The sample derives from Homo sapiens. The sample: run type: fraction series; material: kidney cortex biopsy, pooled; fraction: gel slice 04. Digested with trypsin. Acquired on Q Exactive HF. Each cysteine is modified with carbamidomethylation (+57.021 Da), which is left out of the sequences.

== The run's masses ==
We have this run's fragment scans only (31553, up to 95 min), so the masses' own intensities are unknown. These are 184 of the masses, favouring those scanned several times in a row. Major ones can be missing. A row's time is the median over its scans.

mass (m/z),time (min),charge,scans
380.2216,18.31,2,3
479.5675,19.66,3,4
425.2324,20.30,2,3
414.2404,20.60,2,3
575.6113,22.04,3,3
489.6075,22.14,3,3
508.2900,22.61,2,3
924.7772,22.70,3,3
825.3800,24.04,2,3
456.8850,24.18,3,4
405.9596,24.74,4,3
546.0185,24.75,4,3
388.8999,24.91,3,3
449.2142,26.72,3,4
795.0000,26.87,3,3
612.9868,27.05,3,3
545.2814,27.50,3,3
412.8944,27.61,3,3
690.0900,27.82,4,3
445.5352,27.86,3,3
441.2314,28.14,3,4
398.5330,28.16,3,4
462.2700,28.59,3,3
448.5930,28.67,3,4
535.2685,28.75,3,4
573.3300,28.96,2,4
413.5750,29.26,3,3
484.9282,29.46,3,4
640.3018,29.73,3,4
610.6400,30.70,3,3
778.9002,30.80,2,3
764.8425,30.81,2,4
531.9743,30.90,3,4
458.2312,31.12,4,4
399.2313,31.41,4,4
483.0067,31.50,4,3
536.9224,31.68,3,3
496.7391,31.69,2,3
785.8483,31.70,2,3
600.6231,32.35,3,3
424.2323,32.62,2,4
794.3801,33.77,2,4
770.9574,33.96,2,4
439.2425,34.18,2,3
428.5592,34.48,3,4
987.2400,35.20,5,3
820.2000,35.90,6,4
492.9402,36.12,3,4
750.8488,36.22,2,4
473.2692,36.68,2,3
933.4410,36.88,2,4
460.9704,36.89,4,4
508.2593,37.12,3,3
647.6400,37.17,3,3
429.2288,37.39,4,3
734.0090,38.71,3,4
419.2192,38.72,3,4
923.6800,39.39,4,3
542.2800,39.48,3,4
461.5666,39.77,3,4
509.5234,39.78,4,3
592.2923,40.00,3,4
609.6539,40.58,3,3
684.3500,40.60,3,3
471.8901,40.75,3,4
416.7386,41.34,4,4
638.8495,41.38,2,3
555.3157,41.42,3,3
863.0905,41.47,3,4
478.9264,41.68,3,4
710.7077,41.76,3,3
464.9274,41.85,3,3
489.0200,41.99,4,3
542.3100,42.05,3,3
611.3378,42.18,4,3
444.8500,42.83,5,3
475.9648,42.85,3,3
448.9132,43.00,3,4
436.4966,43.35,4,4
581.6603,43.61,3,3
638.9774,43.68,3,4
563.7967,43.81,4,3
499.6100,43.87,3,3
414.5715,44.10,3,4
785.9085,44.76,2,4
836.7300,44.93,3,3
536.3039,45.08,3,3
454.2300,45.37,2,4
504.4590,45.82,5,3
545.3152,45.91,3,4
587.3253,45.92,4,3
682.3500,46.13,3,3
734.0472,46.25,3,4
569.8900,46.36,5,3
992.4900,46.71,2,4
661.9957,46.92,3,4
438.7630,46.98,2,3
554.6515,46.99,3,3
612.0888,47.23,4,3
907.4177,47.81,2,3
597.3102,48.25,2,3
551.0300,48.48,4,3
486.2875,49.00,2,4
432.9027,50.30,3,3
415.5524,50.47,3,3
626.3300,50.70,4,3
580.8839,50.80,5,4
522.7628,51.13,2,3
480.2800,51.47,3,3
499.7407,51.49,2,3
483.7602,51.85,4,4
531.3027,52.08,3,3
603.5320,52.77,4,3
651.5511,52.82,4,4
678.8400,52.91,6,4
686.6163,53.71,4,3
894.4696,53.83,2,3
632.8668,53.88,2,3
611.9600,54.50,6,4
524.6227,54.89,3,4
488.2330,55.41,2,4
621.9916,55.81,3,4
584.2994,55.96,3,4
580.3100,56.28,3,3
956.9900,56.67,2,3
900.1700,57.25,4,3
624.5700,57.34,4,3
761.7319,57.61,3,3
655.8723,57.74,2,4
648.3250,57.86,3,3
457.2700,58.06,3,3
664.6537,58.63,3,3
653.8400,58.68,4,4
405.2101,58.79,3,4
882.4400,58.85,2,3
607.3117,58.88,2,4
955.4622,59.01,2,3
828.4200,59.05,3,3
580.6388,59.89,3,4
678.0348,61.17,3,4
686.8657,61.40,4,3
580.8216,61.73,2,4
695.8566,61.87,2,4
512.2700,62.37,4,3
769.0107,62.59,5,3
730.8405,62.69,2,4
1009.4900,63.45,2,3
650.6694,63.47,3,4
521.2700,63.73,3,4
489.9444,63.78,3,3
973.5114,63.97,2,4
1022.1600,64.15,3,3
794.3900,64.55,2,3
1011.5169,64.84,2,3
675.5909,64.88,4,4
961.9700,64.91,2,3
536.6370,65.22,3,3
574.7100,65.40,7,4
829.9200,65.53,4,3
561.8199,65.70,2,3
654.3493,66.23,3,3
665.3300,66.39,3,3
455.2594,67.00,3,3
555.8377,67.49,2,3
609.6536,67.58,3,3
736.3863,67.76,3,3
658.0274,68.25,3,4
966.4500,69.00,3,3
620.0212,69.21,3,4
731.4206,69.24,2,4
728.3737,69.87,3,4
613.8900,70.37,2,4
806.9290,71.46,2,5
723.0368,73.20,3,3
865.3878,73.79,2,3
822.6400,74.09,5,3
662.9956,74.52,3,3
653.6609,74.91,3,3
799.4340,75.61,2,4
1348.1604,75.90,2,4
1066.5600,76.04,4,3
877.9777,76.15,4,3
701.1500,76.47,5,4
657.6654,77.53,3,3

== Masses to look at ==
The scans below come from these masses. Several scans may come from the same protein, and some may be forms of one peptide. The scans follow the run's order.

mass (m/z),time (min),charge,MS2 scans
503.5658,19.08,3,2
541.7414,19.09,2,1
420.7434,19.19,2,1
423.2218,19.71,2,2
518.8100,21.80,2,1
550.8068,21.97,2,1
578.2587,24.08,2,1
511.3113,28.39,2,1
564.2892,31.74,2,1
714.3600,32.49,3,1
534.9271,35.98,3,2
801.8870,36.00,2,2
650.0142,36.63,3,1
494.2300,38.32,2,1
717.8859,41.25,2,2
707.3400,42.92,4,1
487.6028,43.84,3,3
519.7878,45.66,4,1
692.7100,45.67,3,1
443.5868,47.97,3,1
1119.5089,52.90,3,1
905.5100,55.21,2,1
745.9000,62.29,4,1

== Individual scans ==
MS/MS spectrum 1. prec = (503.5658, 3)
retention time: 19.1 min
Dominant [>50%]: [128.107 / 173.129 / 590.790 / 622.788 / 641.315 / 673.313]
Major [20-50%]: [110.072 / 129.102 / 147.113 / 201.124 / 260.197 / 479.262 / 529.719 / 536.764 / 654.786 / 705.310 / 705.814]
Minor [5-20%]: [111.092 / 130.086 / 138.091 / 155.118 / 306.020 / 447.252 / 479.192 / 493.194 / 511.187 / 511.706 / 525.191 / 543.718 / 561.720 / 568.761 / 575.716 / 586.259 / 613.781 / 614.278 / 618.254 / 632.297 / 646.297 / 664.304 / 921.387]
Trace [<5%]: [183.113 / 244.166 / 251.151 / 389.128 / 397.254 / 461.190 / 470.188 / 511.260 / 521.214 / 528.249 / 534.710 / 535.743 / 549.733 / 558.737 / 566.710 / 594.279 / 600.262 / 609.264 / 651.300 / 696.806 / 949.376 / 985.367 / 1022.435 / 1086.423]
Peak labels: {"673.31": "y12-CH4SO++", "622.79": "y11-CH4SO++", "173.13": "a2", "201.12": "b2", "654.79": "y11++", "129.10": "y1-H2O", "147.11": "y1", "705.81": "y12++ isotope", "110.07": "imm H", "260.20": "y2", "705.31": "y12++", "536.76": "y9-CH4SO++", "130.09": "y1-NH3", "568.76": "y9++", "397.25": "y3", "183.11": "b2-H2O", "470.19": "b5-H2O", "389.13": "internal TGDD"}
What it could be:
- VTGDDSM[+15.9949]RM[+15.9949]SHLK 99%

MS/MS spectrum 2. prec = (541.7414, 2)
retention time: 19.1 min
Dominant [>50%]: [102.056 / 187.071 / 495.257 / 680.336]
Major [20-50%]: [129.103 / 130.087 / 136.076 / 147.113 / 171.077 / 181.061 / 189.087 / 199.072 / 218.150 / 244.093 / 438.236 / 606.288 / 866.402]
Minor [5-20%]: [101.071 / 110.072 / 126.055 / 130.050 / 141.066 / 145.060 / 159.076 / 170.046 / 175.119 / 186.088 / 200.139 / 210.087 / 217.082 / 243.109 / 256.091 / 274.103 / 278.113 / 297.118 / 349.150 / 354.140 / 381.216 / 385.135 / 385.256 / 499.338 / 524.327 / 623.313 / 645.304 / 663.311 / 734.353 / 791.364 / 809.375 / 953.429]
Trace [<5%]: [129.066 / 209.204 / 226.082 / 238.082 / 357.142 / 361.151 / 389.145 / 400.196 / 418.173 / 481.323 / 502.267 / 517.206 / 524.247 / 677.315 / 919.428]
Peak labels: {"680.34": "y7", "495.26": "y5", "187.07": "internal GE", "102.06": "a1", "147.11": "y1", "218.15": "y2", "199.07": "b2-H2O", "129.10": "y1-H2O", "866.40": "y9", "136.08": "imm Y", "189.09": "a2", "244.09": "internal GEG", "130.09": "y1-NH3", "438.24": "y4", "606.29": "y6-NH3", "278.11": "internal GGY", "663.31": "y7-NH3", "159.08": "internal GE-CO", "381.22": "y3", "274.10": "b3", "186.09": "internal GQ", "623.31": "y6", "101.07": "imm Q", "243.11": "internal GQG", "349.15": "internal GGYA", "809.38": "y8", "953.43": "y10", "217.08": "b2", "385.14": "b4-H2O", "256.09": "b3-H2O", "145.06": "internal SG", "200.14": "y2-H2O", "791.36": "y8-H2O", "226.08": "internal GEG-H2O"}
What it could be:
- ESGEGQGGYAK 99%

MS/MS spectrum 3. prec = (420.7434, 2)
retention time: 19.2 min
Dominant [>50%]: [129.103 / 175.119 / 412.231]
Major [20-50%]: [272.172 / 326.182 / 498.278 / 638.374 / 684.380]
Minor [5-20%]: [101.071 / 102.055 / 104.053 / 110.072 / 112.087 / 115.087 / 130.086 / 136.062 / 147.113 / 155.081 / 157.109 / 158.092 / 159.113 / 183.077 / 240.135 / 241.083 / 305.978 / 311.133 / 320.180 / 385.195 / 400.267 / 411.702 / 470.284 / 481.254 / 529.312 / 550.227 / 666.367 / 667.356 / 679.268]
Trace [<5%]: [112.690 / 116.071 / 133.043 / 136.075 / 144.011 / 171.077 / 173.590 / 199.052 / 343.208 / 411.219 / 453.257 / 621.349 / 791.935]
Peak labels: {"175.12": "y1", "412.23": "precursor-NH3++", "272.17": "y2", "498.28": "b4", "684.38": "y6", "638.37": "a6", "326.18": "y3-NH3", "470.28": "a4", "112.09": "imm R-NH3", "481.25": "b4-NH3", "666.37": "b6", "157.11": "y1-H2O", "667.36": "y6-NH3", "158.09": "y1-NH3", "343.21": "y3"}
What it could be:
- RLNNAPR 55%
- RGGNLPAR 15%
- something else 30%

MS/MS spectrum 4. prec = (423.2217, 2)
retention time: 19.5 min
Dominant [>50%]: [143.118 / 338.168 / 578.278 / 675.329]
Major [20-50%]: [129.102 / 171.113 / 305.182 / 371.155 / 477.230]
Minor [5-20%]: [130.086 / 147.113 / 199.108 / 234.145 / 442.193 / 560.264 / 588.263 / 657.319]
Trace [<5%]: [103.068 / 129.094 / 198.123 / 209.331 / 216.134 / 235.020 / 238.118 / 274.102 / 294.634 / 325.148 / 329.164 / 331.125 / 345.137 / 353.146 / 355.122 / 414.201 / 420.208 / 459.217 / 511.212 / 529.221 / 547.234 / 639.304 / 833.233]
Peak labels: {"338.17": "y7++", "143.12": "a2", "578.28": "y6", "675.33": "y7", "171.11": "b2", "477.23": "y5", "371.16": "internal PTGD", "305.18": "y3", "129.10": "y1-H2O", "147.11": "y1", "199.11": "internal PT", "234.15": "y2", "130.09": "y1-NH3", "442.19": "internal PTGDA", "560.26": "y6-H2O", "657.32": "y7-H2O", "529.22": "internal PTGDAS", "216.13": "y2-H2O", "274.10": "internal TGD", "329.16": "y7-H2O++", "420.21": "y4", "459.22": "y5-H2O", "331.13": "internal GDAS"}
What it could be:
- AVPTGDASK 99%

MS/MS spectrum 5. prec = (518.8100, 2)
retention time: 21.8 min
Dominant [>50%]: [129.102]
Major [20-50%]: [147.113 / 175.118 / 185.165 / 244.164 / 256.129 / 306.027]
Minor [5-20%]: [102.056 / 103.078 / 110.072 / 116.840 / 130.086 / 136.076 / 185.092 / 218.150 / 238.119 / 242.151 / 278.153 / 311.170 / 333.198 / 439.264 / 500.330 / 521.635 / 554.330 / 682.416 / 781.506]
Peak labels: {"129.10": "y1-H2O", "244.16": "y2", "147.11": "y1", "256.13": "b3", "554.33": "y6", "682.42": "y7", "185.09": "b2", "311.17": "internal PAAA", "130.09": "y1-NH3", "238.12": "b3-H2O", "781.51": "y8", "242.15": "b5++", "333.20": "y7-NH3++"}
What it could be:
- SPAVKPAAAPK 99%

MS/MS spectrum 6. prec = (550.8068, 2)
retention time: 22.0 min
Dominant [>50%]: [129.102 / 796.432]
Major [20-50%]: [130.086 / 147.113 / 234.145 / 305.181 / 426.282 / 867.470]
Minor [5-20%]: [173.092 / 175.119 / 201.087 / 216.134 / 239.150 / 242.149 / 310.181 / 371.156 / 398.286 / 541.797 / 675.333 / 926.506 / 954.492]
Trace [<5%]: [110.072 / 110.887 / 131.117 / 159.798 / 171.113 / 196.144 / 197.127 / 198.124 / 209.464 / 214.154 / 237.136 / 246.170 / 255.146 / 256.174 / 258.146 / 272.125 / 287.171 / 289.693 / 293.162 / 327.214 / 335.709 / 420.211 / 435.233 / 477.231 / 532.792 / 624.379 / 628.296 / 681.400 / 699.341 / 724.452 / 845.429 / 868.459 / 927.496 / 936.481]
Relative to scan 4, this peptide measures about 255.17 Da heavier. The peaks in common include that scan's y1, y2, y3, y4, y5 and y7. Shifted by that mass: scan 4's b2 to 426.28 (b4 here).
Peak labels: {"796.43": "b8", "129.10": "y1-H2O", "147.11": "y1", "234.15": "y2", "130.09": "y1-NH3", "305.18": "y3", "426.28": "b4", "867.47": "b9", "310.18": "b3-NH3", "926.51": "a10", "239.15": "b2-NH3", "371.16": "internal PTGD", "675.33": "y7", "216.13": "y2-H2O", "954.49": "b10", "398.29": "a4", "541.80": "precursor-H2O++", "845.43": "y9", "624.38": "b6", "420.21": "y4", "287.17": "y3-H2O", "327.21": "b3", "477.23": "y5", "681.40": "b7", "197.13": "internal VP", "171.11": "internal AV", "256.17": "b2", "936.48": "b10-H2O"}
What it could be:
- VRAVPTGDASK 99%

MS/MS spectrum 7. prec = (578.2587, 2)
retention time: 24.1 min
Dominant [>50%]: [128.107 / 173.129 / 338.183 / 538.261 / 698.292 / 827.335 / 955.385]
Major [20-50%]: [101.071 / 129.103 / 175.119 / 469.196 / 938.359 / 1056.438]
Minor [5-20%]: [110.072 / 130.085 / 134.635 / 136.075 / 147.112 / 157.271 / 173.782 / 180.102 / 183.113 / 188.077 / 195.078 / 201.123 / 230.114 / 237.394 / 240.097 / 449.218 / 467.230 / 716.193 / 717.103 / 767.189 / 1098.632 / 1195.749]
Peak labels: {"827.34": "y6", "698.29": "y5", "955.39": "y7", "538.26": "y4", "338.18": "y2", "173.13": "a2", "469.20": "y7-H2O++", "175.12": "y1", "101.07": "imm Q", "938.36": "y7-NH3", "1056.44": "y8", "201.12": "b2", "467.23": "y3", "230.11": "internal TQ", "136.08": "imm Y", "183.11": "b2-H2O", "449.22": "y3-H2O"}
What it could be:
- VTQECAEYR 99%

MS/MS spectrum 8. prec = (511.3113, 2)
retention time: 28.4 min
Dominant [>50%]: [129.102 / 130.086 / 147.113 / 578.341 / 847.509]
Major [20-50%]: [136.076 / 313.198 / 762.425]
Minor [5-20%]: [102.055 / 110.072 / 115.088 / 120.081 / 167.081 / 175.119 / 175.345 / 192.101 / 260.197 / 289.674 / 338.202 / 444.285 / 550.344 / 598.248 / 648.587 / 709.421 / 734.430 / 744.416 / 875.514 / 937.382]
Peak labels: {"129.10": "a2", "578.34": "b6", "147.11": "y1", "847.51": "y8-H2O", "130.09": "y1-NH3", "762.43": "b8", "313.20": "b3", "709.42": "y7", "744.42": "b8-H2O", "550.34": "a6", "444.29": "y4", "734.43": "a8", "260.20": "y2", "875.51": "b9", "338.20": "b7++", "289.67": "b6++"}
What it could be:
- GVRPPAPSLK 99%

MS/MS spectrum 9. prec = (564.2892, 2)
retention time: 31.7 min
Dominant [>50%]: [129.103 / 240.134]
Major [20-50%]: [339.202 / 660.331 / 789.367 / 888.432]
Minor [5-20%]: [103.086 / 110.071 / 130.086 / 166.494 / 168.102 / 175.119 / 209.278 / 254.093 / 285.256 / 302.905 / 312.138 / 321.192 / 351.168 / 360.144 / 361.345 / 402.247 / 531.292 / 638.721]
Peak labels: {"240.13": "b2", "660.33": "y5", "789.37": "y6", "339.20": "b3", "888.43": "y7", "175.12": "y1", "321.19": "b3-H2O", "531.29": "y4", "402.25": "y3"}
What it could be:
- [-17.0265]-QKVEEELNR 99%

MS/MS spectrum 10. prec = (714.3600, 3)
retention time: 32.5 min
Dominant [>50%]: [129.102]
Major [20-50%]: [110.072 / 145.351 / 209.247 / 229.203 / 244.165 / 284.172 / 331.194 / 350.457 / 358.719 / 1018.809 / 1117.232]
Peak labels: {"129.10": "b2++", "110.07": "imm H", "284.17": "b4++", "229.20": "a2"}
What it could be:
- KKFYIFSQFM[+15.9949]YDEHIK as its M+1 isotope 45%
- something else 55%

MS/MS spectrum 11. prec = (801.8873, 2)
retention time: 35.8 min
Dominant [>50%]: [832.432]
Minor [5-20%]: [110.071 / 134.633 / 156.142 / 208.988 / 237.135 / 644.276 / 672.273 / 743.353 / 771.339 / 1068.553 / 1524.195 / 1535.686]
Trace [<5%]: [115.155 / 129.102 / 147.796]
Peak labels: {"832.43": "y8", "672.27": "b5", "644.28": "a5", "771.34": "b6", "1068.55": "y10", "237.14": "internal HV", "110.07": "imm H"}
What it could be:
- YNEQHVPGSPFTAR 60%
- something else 40%

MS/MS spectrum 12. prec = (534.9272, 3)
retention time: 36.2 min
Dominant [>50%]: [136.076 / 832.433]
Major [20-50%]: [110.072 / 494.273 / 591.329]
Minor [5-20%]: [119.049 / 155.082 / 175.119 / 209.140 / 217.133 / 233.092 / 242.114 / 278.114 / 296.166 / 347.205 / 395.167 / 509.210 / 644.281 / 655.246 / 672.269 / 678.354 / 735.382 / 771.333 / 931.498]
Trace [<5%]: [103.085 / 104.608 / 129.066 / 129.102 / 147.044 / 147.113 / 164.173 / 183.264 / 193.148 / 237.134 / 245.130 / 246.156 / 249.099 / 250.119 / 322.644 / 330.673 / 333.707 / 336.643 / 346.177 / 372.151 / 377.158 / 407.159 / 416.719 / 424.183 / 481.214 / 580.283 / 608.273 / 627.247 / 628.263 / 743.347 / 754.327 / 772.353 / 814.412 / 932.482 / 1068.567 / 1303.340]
Peak labels: {"136.08": "imm Y", "832.43": "y8", "591.33": "y5", "110.07": "imm H", "494.27": "y4", "347.21": "y3", "296.17": "y5++", "735.38": "y7", "155.08": "internal PG", "644.28": "a5", "672.27": "b5", "175.12": "y1", "395.17": "internal EQH", "509.21": "internal NEQH", "771.33": "b6", "209.14": "internal HV-CO", "678.35": "y6", "217.13": "internal PF-CO", "242.11": "internal PGS", "278.11": "b2", "931.50": "y9", "655.25": "b5-NH3", "416.72": "y8++", "743.35": "a6", "377.16": "internal EQH-H2O", "245.13": "internal PF", "814.41": "y8-H2O", "237.13": "internal HV", "754.33": "b6-NH3", "246.16": "y2", "407.16": "b3", "336.64": "b5++", "330.67": "y6-H2O++", "250.12": "a2", "1068.57": "y10", "346.18": "internal PFT", "372.15": "internal NEQ"}
What it could be:
- YNEQHVPGSPFTAR 99%

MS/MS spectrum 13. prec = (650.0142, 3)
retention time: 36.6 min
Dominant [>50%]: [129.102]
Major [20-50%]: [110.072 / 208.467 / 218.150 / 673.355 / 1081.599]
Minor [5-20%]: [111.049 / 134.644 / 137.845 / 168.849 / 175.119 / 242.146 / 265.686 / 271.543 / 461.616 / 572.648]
Peak labels: {"129.10": "b2++", "218.15": "y2", "242.15": "y5++"}
What it could be:
- KKASNSIISCFNNAPPAK as its M+1 isotope 45%
- something else 55%

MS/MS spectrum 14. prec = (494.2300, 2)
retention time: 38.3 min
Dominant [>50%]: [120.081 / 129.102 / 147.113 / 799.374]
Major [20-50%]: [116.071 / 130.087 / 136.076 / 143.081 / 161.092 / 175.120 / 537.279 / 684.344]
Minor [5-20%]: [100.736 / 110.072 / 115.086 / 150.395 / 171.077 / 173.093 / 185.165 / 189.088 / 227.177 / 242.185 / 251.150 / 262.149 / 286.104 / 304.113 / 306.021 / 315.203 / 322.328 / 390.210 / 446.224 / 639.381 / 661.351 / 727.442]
Peak labels: {"799.37": "y6", "120.08": "imm F", "537.28": "y4", "684.34": "y5", "175.12": "y1", "161.09": "a2", "171.08": "b2-H2O", "286.10": "b3-H2O", "390.21": "y3", "304.11": "b3", "189.09": "b2", "262.15": "y2"}
What it could be:
- STDFFQSR 99%

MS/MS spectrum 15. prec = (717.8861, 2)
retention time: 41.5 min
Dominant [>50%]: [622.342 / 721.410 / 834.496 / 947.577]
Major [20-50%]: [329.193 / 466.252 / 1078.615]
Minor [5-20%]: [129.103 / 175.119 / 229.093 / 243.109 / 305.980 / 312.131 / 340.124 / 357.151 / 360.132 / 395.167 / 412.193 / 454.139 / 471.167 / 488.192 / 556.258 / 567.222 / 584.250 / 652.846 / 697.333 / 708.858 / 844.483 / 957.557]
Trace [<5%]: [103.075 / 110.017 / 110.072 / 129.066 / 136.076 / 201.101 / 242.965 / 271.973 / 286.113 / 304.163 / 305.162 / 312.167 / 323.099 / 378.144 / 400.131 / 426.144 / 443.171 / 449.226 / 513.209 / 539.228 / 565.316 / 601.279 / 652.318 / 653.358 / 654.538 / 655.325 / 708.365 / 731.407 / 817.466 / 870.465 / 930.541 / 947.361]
Peak labels: {"834.50": "y8", "622.34": "y6", "721.41": "y7", "947.58": "y9", "1078.62": "y10", "466.25": "y4", "329.19": "y3", "488.19": "b5", "584.25": "b6-NH3", "340.12": "b4-NH3", "175.12": "y1", "471.17": "b5-NH3", "357.15": "b4", "697.33": "b7-NH3", "360.13": "internal NNM", "229.09": "internal NN", "243.11": "b3", "565.32": "y5", "110.07": "imm H", "449.23": "y4-NH3", "817.47": "y8-NH3", "601.28": "b6", "129.07": "b2", "312.17": "y3-NH3", "286.11": "internal GNN"}
What it could be:
- AGNNMLLVGVHGPR 99%

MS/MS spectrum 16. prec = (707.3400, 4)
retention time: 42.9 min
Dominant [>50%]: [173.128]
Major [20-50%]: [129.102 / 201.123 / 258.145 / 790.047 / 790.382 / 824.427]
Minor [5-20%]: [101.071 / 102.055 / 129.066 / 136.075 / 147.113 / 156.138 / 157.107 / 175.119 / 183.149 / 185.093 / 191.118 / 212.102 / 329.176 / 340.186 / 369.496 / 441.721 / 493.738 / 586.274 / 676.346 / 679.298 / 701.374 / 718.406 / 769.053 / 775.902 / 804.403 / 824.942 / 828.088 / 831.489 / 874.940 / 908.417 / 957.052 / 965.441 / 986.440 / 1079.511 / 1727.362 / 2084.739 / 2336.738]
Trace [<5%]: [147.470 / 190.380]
Peak labels: {"173.13": "a2", "129.10": "y1-H2O", "790.38": "y22+++ isotope", "201.12": "b2", "258.15": "b3", "790.05": "y22+++", "136.08": "imm Y", "129.07": "internal GA", "340.19": "internal EPL", "965.44": "y18++", "102.06": "imm E", "586.27": "y11++", "1079.51": "y20++", "101.07": "imm Q", "679.30": "y13++", "147.11": "y1", "493.74": "y9++", "329.18": "b4"}
What it could be:
- SLGAEPLEVDLKESGEGQGGYAKEM[+15.9949]SK as its M+1 isotope 90%

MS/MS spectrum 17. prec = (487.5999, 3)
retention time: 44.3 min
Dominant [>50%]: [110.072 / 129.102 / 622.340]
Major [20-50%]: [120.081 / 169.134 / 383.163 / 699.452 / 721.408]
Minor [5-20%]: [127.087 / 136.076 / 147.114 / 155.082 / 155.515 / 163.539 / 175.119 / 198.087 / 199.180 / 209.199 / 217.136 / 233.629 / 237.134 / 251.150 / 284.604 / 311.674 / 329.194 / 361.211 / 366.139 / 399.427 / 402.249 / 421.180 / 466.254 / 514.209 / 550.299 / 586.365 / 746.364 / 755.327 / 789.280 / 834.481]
Compared with scan 15, the neutral mass is about 26.02 Da heavier. Shared peaks include scan 15's y1, y3, y4, y6, y7 and y8. Shifted by that mass: that scan's b2 to 155.08, b4 to 383.16, b5 to 514.21.
Peak labels: {"110.07": "imm H", "622.34": "y6", "721.41": "y7", "383.16": "b4", "329.19": "y3", "233.63": "y4++", "466.25": "y4", "514.21": "b5", "311.67": "y6++", "127.09": "a2", "834.48": "y8", "237.13": "internal VH", "155.08": "b2", "175.12": "y1", "361.21": "y7++", "366.14": "b4-NH3"}
What it could be:
- [+26.0157]-AGNNMLLVGVHGPR 85%
- something else 15%

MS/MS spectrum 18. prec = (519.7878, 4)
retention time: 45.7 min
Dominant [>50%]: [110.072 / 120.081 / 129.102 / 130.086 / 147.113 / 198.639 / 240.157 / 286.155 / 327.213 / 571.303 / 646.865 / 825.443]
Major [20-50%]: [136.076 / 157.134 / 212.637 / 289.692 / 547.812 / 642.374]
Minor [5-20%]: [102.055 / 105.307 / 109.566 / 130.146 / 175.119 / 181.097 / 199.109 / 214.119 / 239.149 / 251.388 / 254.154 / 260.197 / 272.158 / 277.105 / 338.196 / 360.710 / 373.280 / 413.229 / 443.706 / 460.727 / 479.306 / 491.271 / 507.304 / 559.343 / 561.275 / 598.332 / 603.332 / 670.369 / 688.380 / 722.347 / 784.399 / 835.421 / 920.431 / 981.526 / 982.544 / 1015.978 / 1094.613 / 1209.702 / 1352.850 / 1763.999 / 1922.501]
Peak labels: {"571.30": "b5", "286.16": "b5++", "120.08": "b2-NH3++", "129.10": "y1-H2O", "147.11": "y1", "327.21": "b3", "646.87": "y12++", "825.44": "y7", "110.07": "imm H", "130.09": "y1-NH3", "212.64": "b4++", "642.37": "a6", "547.81": "y10++", "981.53": "y9", "670.37": "b6", "181.10": "internal PT-H2O", "491.27": "y9++", "373.28": "y3", "260.20": "y2", "507.30": "b5-CH4SO", "1094.61": "y10", "688.38": "y6", "598.33": "y11++", "199.11": "internal PT", "559.34": "y5", "413.23": "y7++", "272.16": "internal TLG", "214.12": "internal VN", "102.06": "imm E", "239.15": "b2-NH3", "784.40": "b7"}
What it could be:
- VRAPM[+15.9949]VNPTLGVHEADLLK 99%

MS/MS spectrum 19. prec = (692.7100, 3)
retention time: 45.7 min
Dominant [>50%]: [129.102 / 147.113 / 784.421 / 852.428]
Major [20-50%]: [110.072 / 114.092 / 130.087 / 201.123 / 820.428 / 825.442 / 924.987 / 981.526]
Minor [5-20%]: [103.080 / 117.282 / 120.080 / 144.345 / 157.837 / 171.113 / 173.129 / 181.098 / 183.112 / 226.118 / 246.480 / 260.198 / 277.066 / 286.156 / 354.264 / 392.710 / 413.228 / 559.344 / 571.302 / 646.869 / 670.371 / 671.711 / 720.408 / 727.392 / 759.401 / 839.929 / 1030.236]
Same neutral mass as scan 18, at another charge and at about the same time. Shared peaks include that scan's b6, y1, y2, y5, y7, y7++, y9 and y12++.
Peak labels: {"129.10": "y1-H2O", "784.42": "b7", "852.43": "b16++", "147.11": "y1", "110.07": "imm H", "130.09": "y1-NH3", "825.44": "y7", "981.53": "y9", "571.30": "b5", "670.37": "b6", "286.16": "b5++", "392.71": "b7++", "171.11": "internal LG", "413.23": "y7++", "759.40": "b14++", "559.34": "y5", "646.87": "y12++", "120.08": "b2-NH3++", "260.20": "y2"}
What it could be:
- VRAPM[+15.9949]VNPTLGVHEADLLK 90%

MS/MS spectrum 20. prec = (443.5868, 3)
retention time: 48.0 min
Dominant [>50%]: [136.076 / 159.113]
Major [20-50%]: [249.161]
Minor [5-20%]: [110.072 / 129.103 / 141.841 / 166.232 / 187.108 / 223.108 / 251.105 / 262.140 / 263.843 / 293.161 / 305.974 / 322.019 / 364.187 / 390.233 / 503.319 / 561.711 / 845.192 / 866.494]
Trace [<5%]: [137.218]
Peak labels: {"136.08": "imm Y", "249.16": "a2", "866.49": "y7", "129.10": "y1-H2O", "262.14": "y2", "503.32": "y4", "364.19": "b3", "390.23": "y3", "223.11": "internal YS-CO", "187.11": "y3-NH3++", "251.11": "internal YS"}
What it could be:
- LYSVSYLLKDK 99%

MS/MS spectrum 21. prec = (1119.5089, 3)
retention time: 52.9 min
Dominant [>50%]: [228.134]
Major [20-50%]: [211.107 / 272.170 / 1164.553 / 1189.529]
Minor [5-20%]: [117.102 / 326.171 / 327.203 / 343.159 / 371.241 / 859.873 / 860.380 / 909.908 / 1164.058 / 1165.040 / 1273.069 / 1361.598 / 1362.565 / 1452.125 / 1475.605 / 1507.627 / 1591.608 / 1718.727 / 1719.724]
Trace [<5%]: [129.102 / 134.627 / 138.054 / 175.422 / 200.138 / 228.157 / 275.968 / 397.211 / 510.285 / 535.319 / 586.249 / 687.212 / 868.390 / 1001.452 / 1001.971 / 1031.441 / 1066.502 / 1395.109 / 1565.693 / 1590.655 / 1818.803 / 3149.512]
Peak labels: {"228.13": "b2", "1189.53": "y10", "1164.55": "y21++ isotope", "211.11": "b2-NH3", "272.17": "y2", "327.20": "b3", "1164.06": "y21++", "1475.61": "y13", "860.38": "y15++ isotope", "1719.72": "y15 isotope", "326.17": "internal PVE", "1718.73": "y15", "859.87": "y15++", "343.16": "internal VQD", "1361.60": "y12", "371.24": "y3", "397.21": "internal PVEA", "868.39": "y7", "1031.44": "y8", "1590.66": "y14", "200.14": "a2", "1001.45": "y18++"}
What it could be:
- VQVQDNEGCPVEALVKDNGN[+0.9840]GTYSCSYVPR 85%
- something else 15%

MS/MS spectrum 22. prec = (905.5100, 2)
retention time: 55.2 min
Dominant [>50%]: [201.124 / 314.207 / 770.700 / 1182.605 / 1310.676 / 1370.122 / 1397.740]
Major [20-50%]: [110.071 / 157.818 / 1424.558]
Peak labels: {"201.12": "b2", "1397.74": "y11", "1182.61": "y9", "314.21": "b3"}
What it could be:
- TVIVSKDEQYLFLVR 90%

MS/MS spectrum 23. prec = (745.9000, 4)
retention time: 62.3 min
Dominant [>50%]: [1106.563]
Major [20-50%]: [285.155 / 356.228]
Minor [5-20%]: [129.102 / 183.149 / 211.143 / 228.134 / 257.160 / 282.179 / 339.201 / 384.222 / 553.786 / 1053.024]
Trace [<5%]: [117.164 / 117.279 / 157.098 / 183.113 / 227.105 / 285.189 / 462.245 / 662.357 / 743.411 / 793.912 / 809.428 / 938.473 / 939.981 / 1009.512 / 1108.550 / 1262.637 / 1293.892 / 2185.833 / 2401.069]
Peak labels: {"1106.56": "b10", "553.79": "b10++", "129.10": "y1-H2O", "257.16": "internal AGK", "809.43": "b16-H2O++"}
What it could be:
- KNMLFSGTNIAAGKAMGVVVATGVNTEIGK as its M+2 isotope 20%
- KNMLFSGTNIAAGKAMGVVVATGVN[+0.9840]TEIGK as its M+1 isotope 10%
- something else 70%

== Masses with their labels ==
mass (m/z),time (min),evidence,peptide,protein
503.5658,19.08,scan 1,VTGDDSM[+15.9949]RM[+15.9949]SHLK,FLNA
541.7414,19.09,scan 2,ESGEGQGGYAK,NNT
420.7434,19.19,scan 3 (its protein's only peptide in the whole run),RLNNAPR (uncertain),"SHISA8, if the peptide is right (rests on one peptide)"
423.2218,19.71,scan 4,AVPTGDASK,FLNA
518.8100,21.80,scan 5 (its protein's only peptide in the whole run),SPAVKPAAAPK,NOLC1 (rests on one peptide)
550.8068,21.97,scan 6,VRAVPTGDASK,FLNA
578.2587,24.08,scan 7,VTQECAEYR,EVPL
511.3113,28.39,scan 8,GVRPPAPSLK,SORL1
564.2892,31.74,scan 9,[-17.0265]-QKVEEELNR,DSP
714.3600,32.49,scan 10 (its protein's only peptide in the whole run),KKFYIFSQFM[+15.9949]YDEHIK as its M+1 isotope (only a guess),"WASHC4, if the peptide is right (rests on one peptide)"
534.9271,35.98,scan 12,YNEQHVPGSPFTAR,FLNA
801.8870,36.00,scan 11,YNEQHVPGSPFTAR (uncertain),"FLNA, if the peptide is right"
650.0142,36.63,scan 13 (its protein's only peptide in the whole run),KKASNSIISCFNNAPPAK as its M+1 isotope (only a guess),"FAN1, if the peptide is right (rests on one peptide)"
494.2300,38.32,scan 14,STDFFQSR,SORL1
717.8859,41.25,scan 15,AGNNMLLVGVHGPR,FLNA
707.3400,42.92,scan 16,SLGAEPLEVDLKESGEGQGGYAKEM[+15.9949]SK as its M+1 isotope,NNT
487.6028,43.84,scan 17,[+26.0157]-AGNNMLLVGVHGPR,FLNA
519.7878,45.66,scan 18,VRAPM[+15.9949]VNPTLGVHEADLLK,NNT
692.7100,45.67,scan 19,VRAPM[+15.9949]VNPTLGVHEADLLK,NNT
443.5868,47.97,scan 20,LYSVSYLLKDK,FLNA
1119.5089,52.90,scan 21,VQVQDNEGCPVEALVKDNGN[+0.9840]GTYSCSYVPR,FLNA
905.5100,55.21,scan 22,TVIVSKDEQYLFLVR,SORL1
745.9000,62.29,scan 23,KNMLFSGTNIAAGKAMGVVVATGVNTEIGK as its M+2 isotope (only a guess),"ATP2A2, if the peptide is right"

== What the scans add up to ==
- Scans 1, 4, 6, 12, 15, 17, 20 and 21: 7 peptides of Filamin-A (FLNA, P21333). These scans cover residues 709-738, 1634-1644, 1938-1964, 2585-2598 and 2613-2623 of its 2647 residues. Scan 11 may belong here too.
- Scans 2, 16, 18 and 19: 3 peptides of NAD(P) transhydrogenase, mitochondrial (NNT, Q13423). These scans cover residues 128-146 and 268-294 of its 1086 residues.
- Scans 8, 14 and 22: 3 peptides of Sortilin-related receptor (SORL1, Q92673). These scans cover residues 280-287, 1840-1849 and 1896-1910 of its 2214 residues.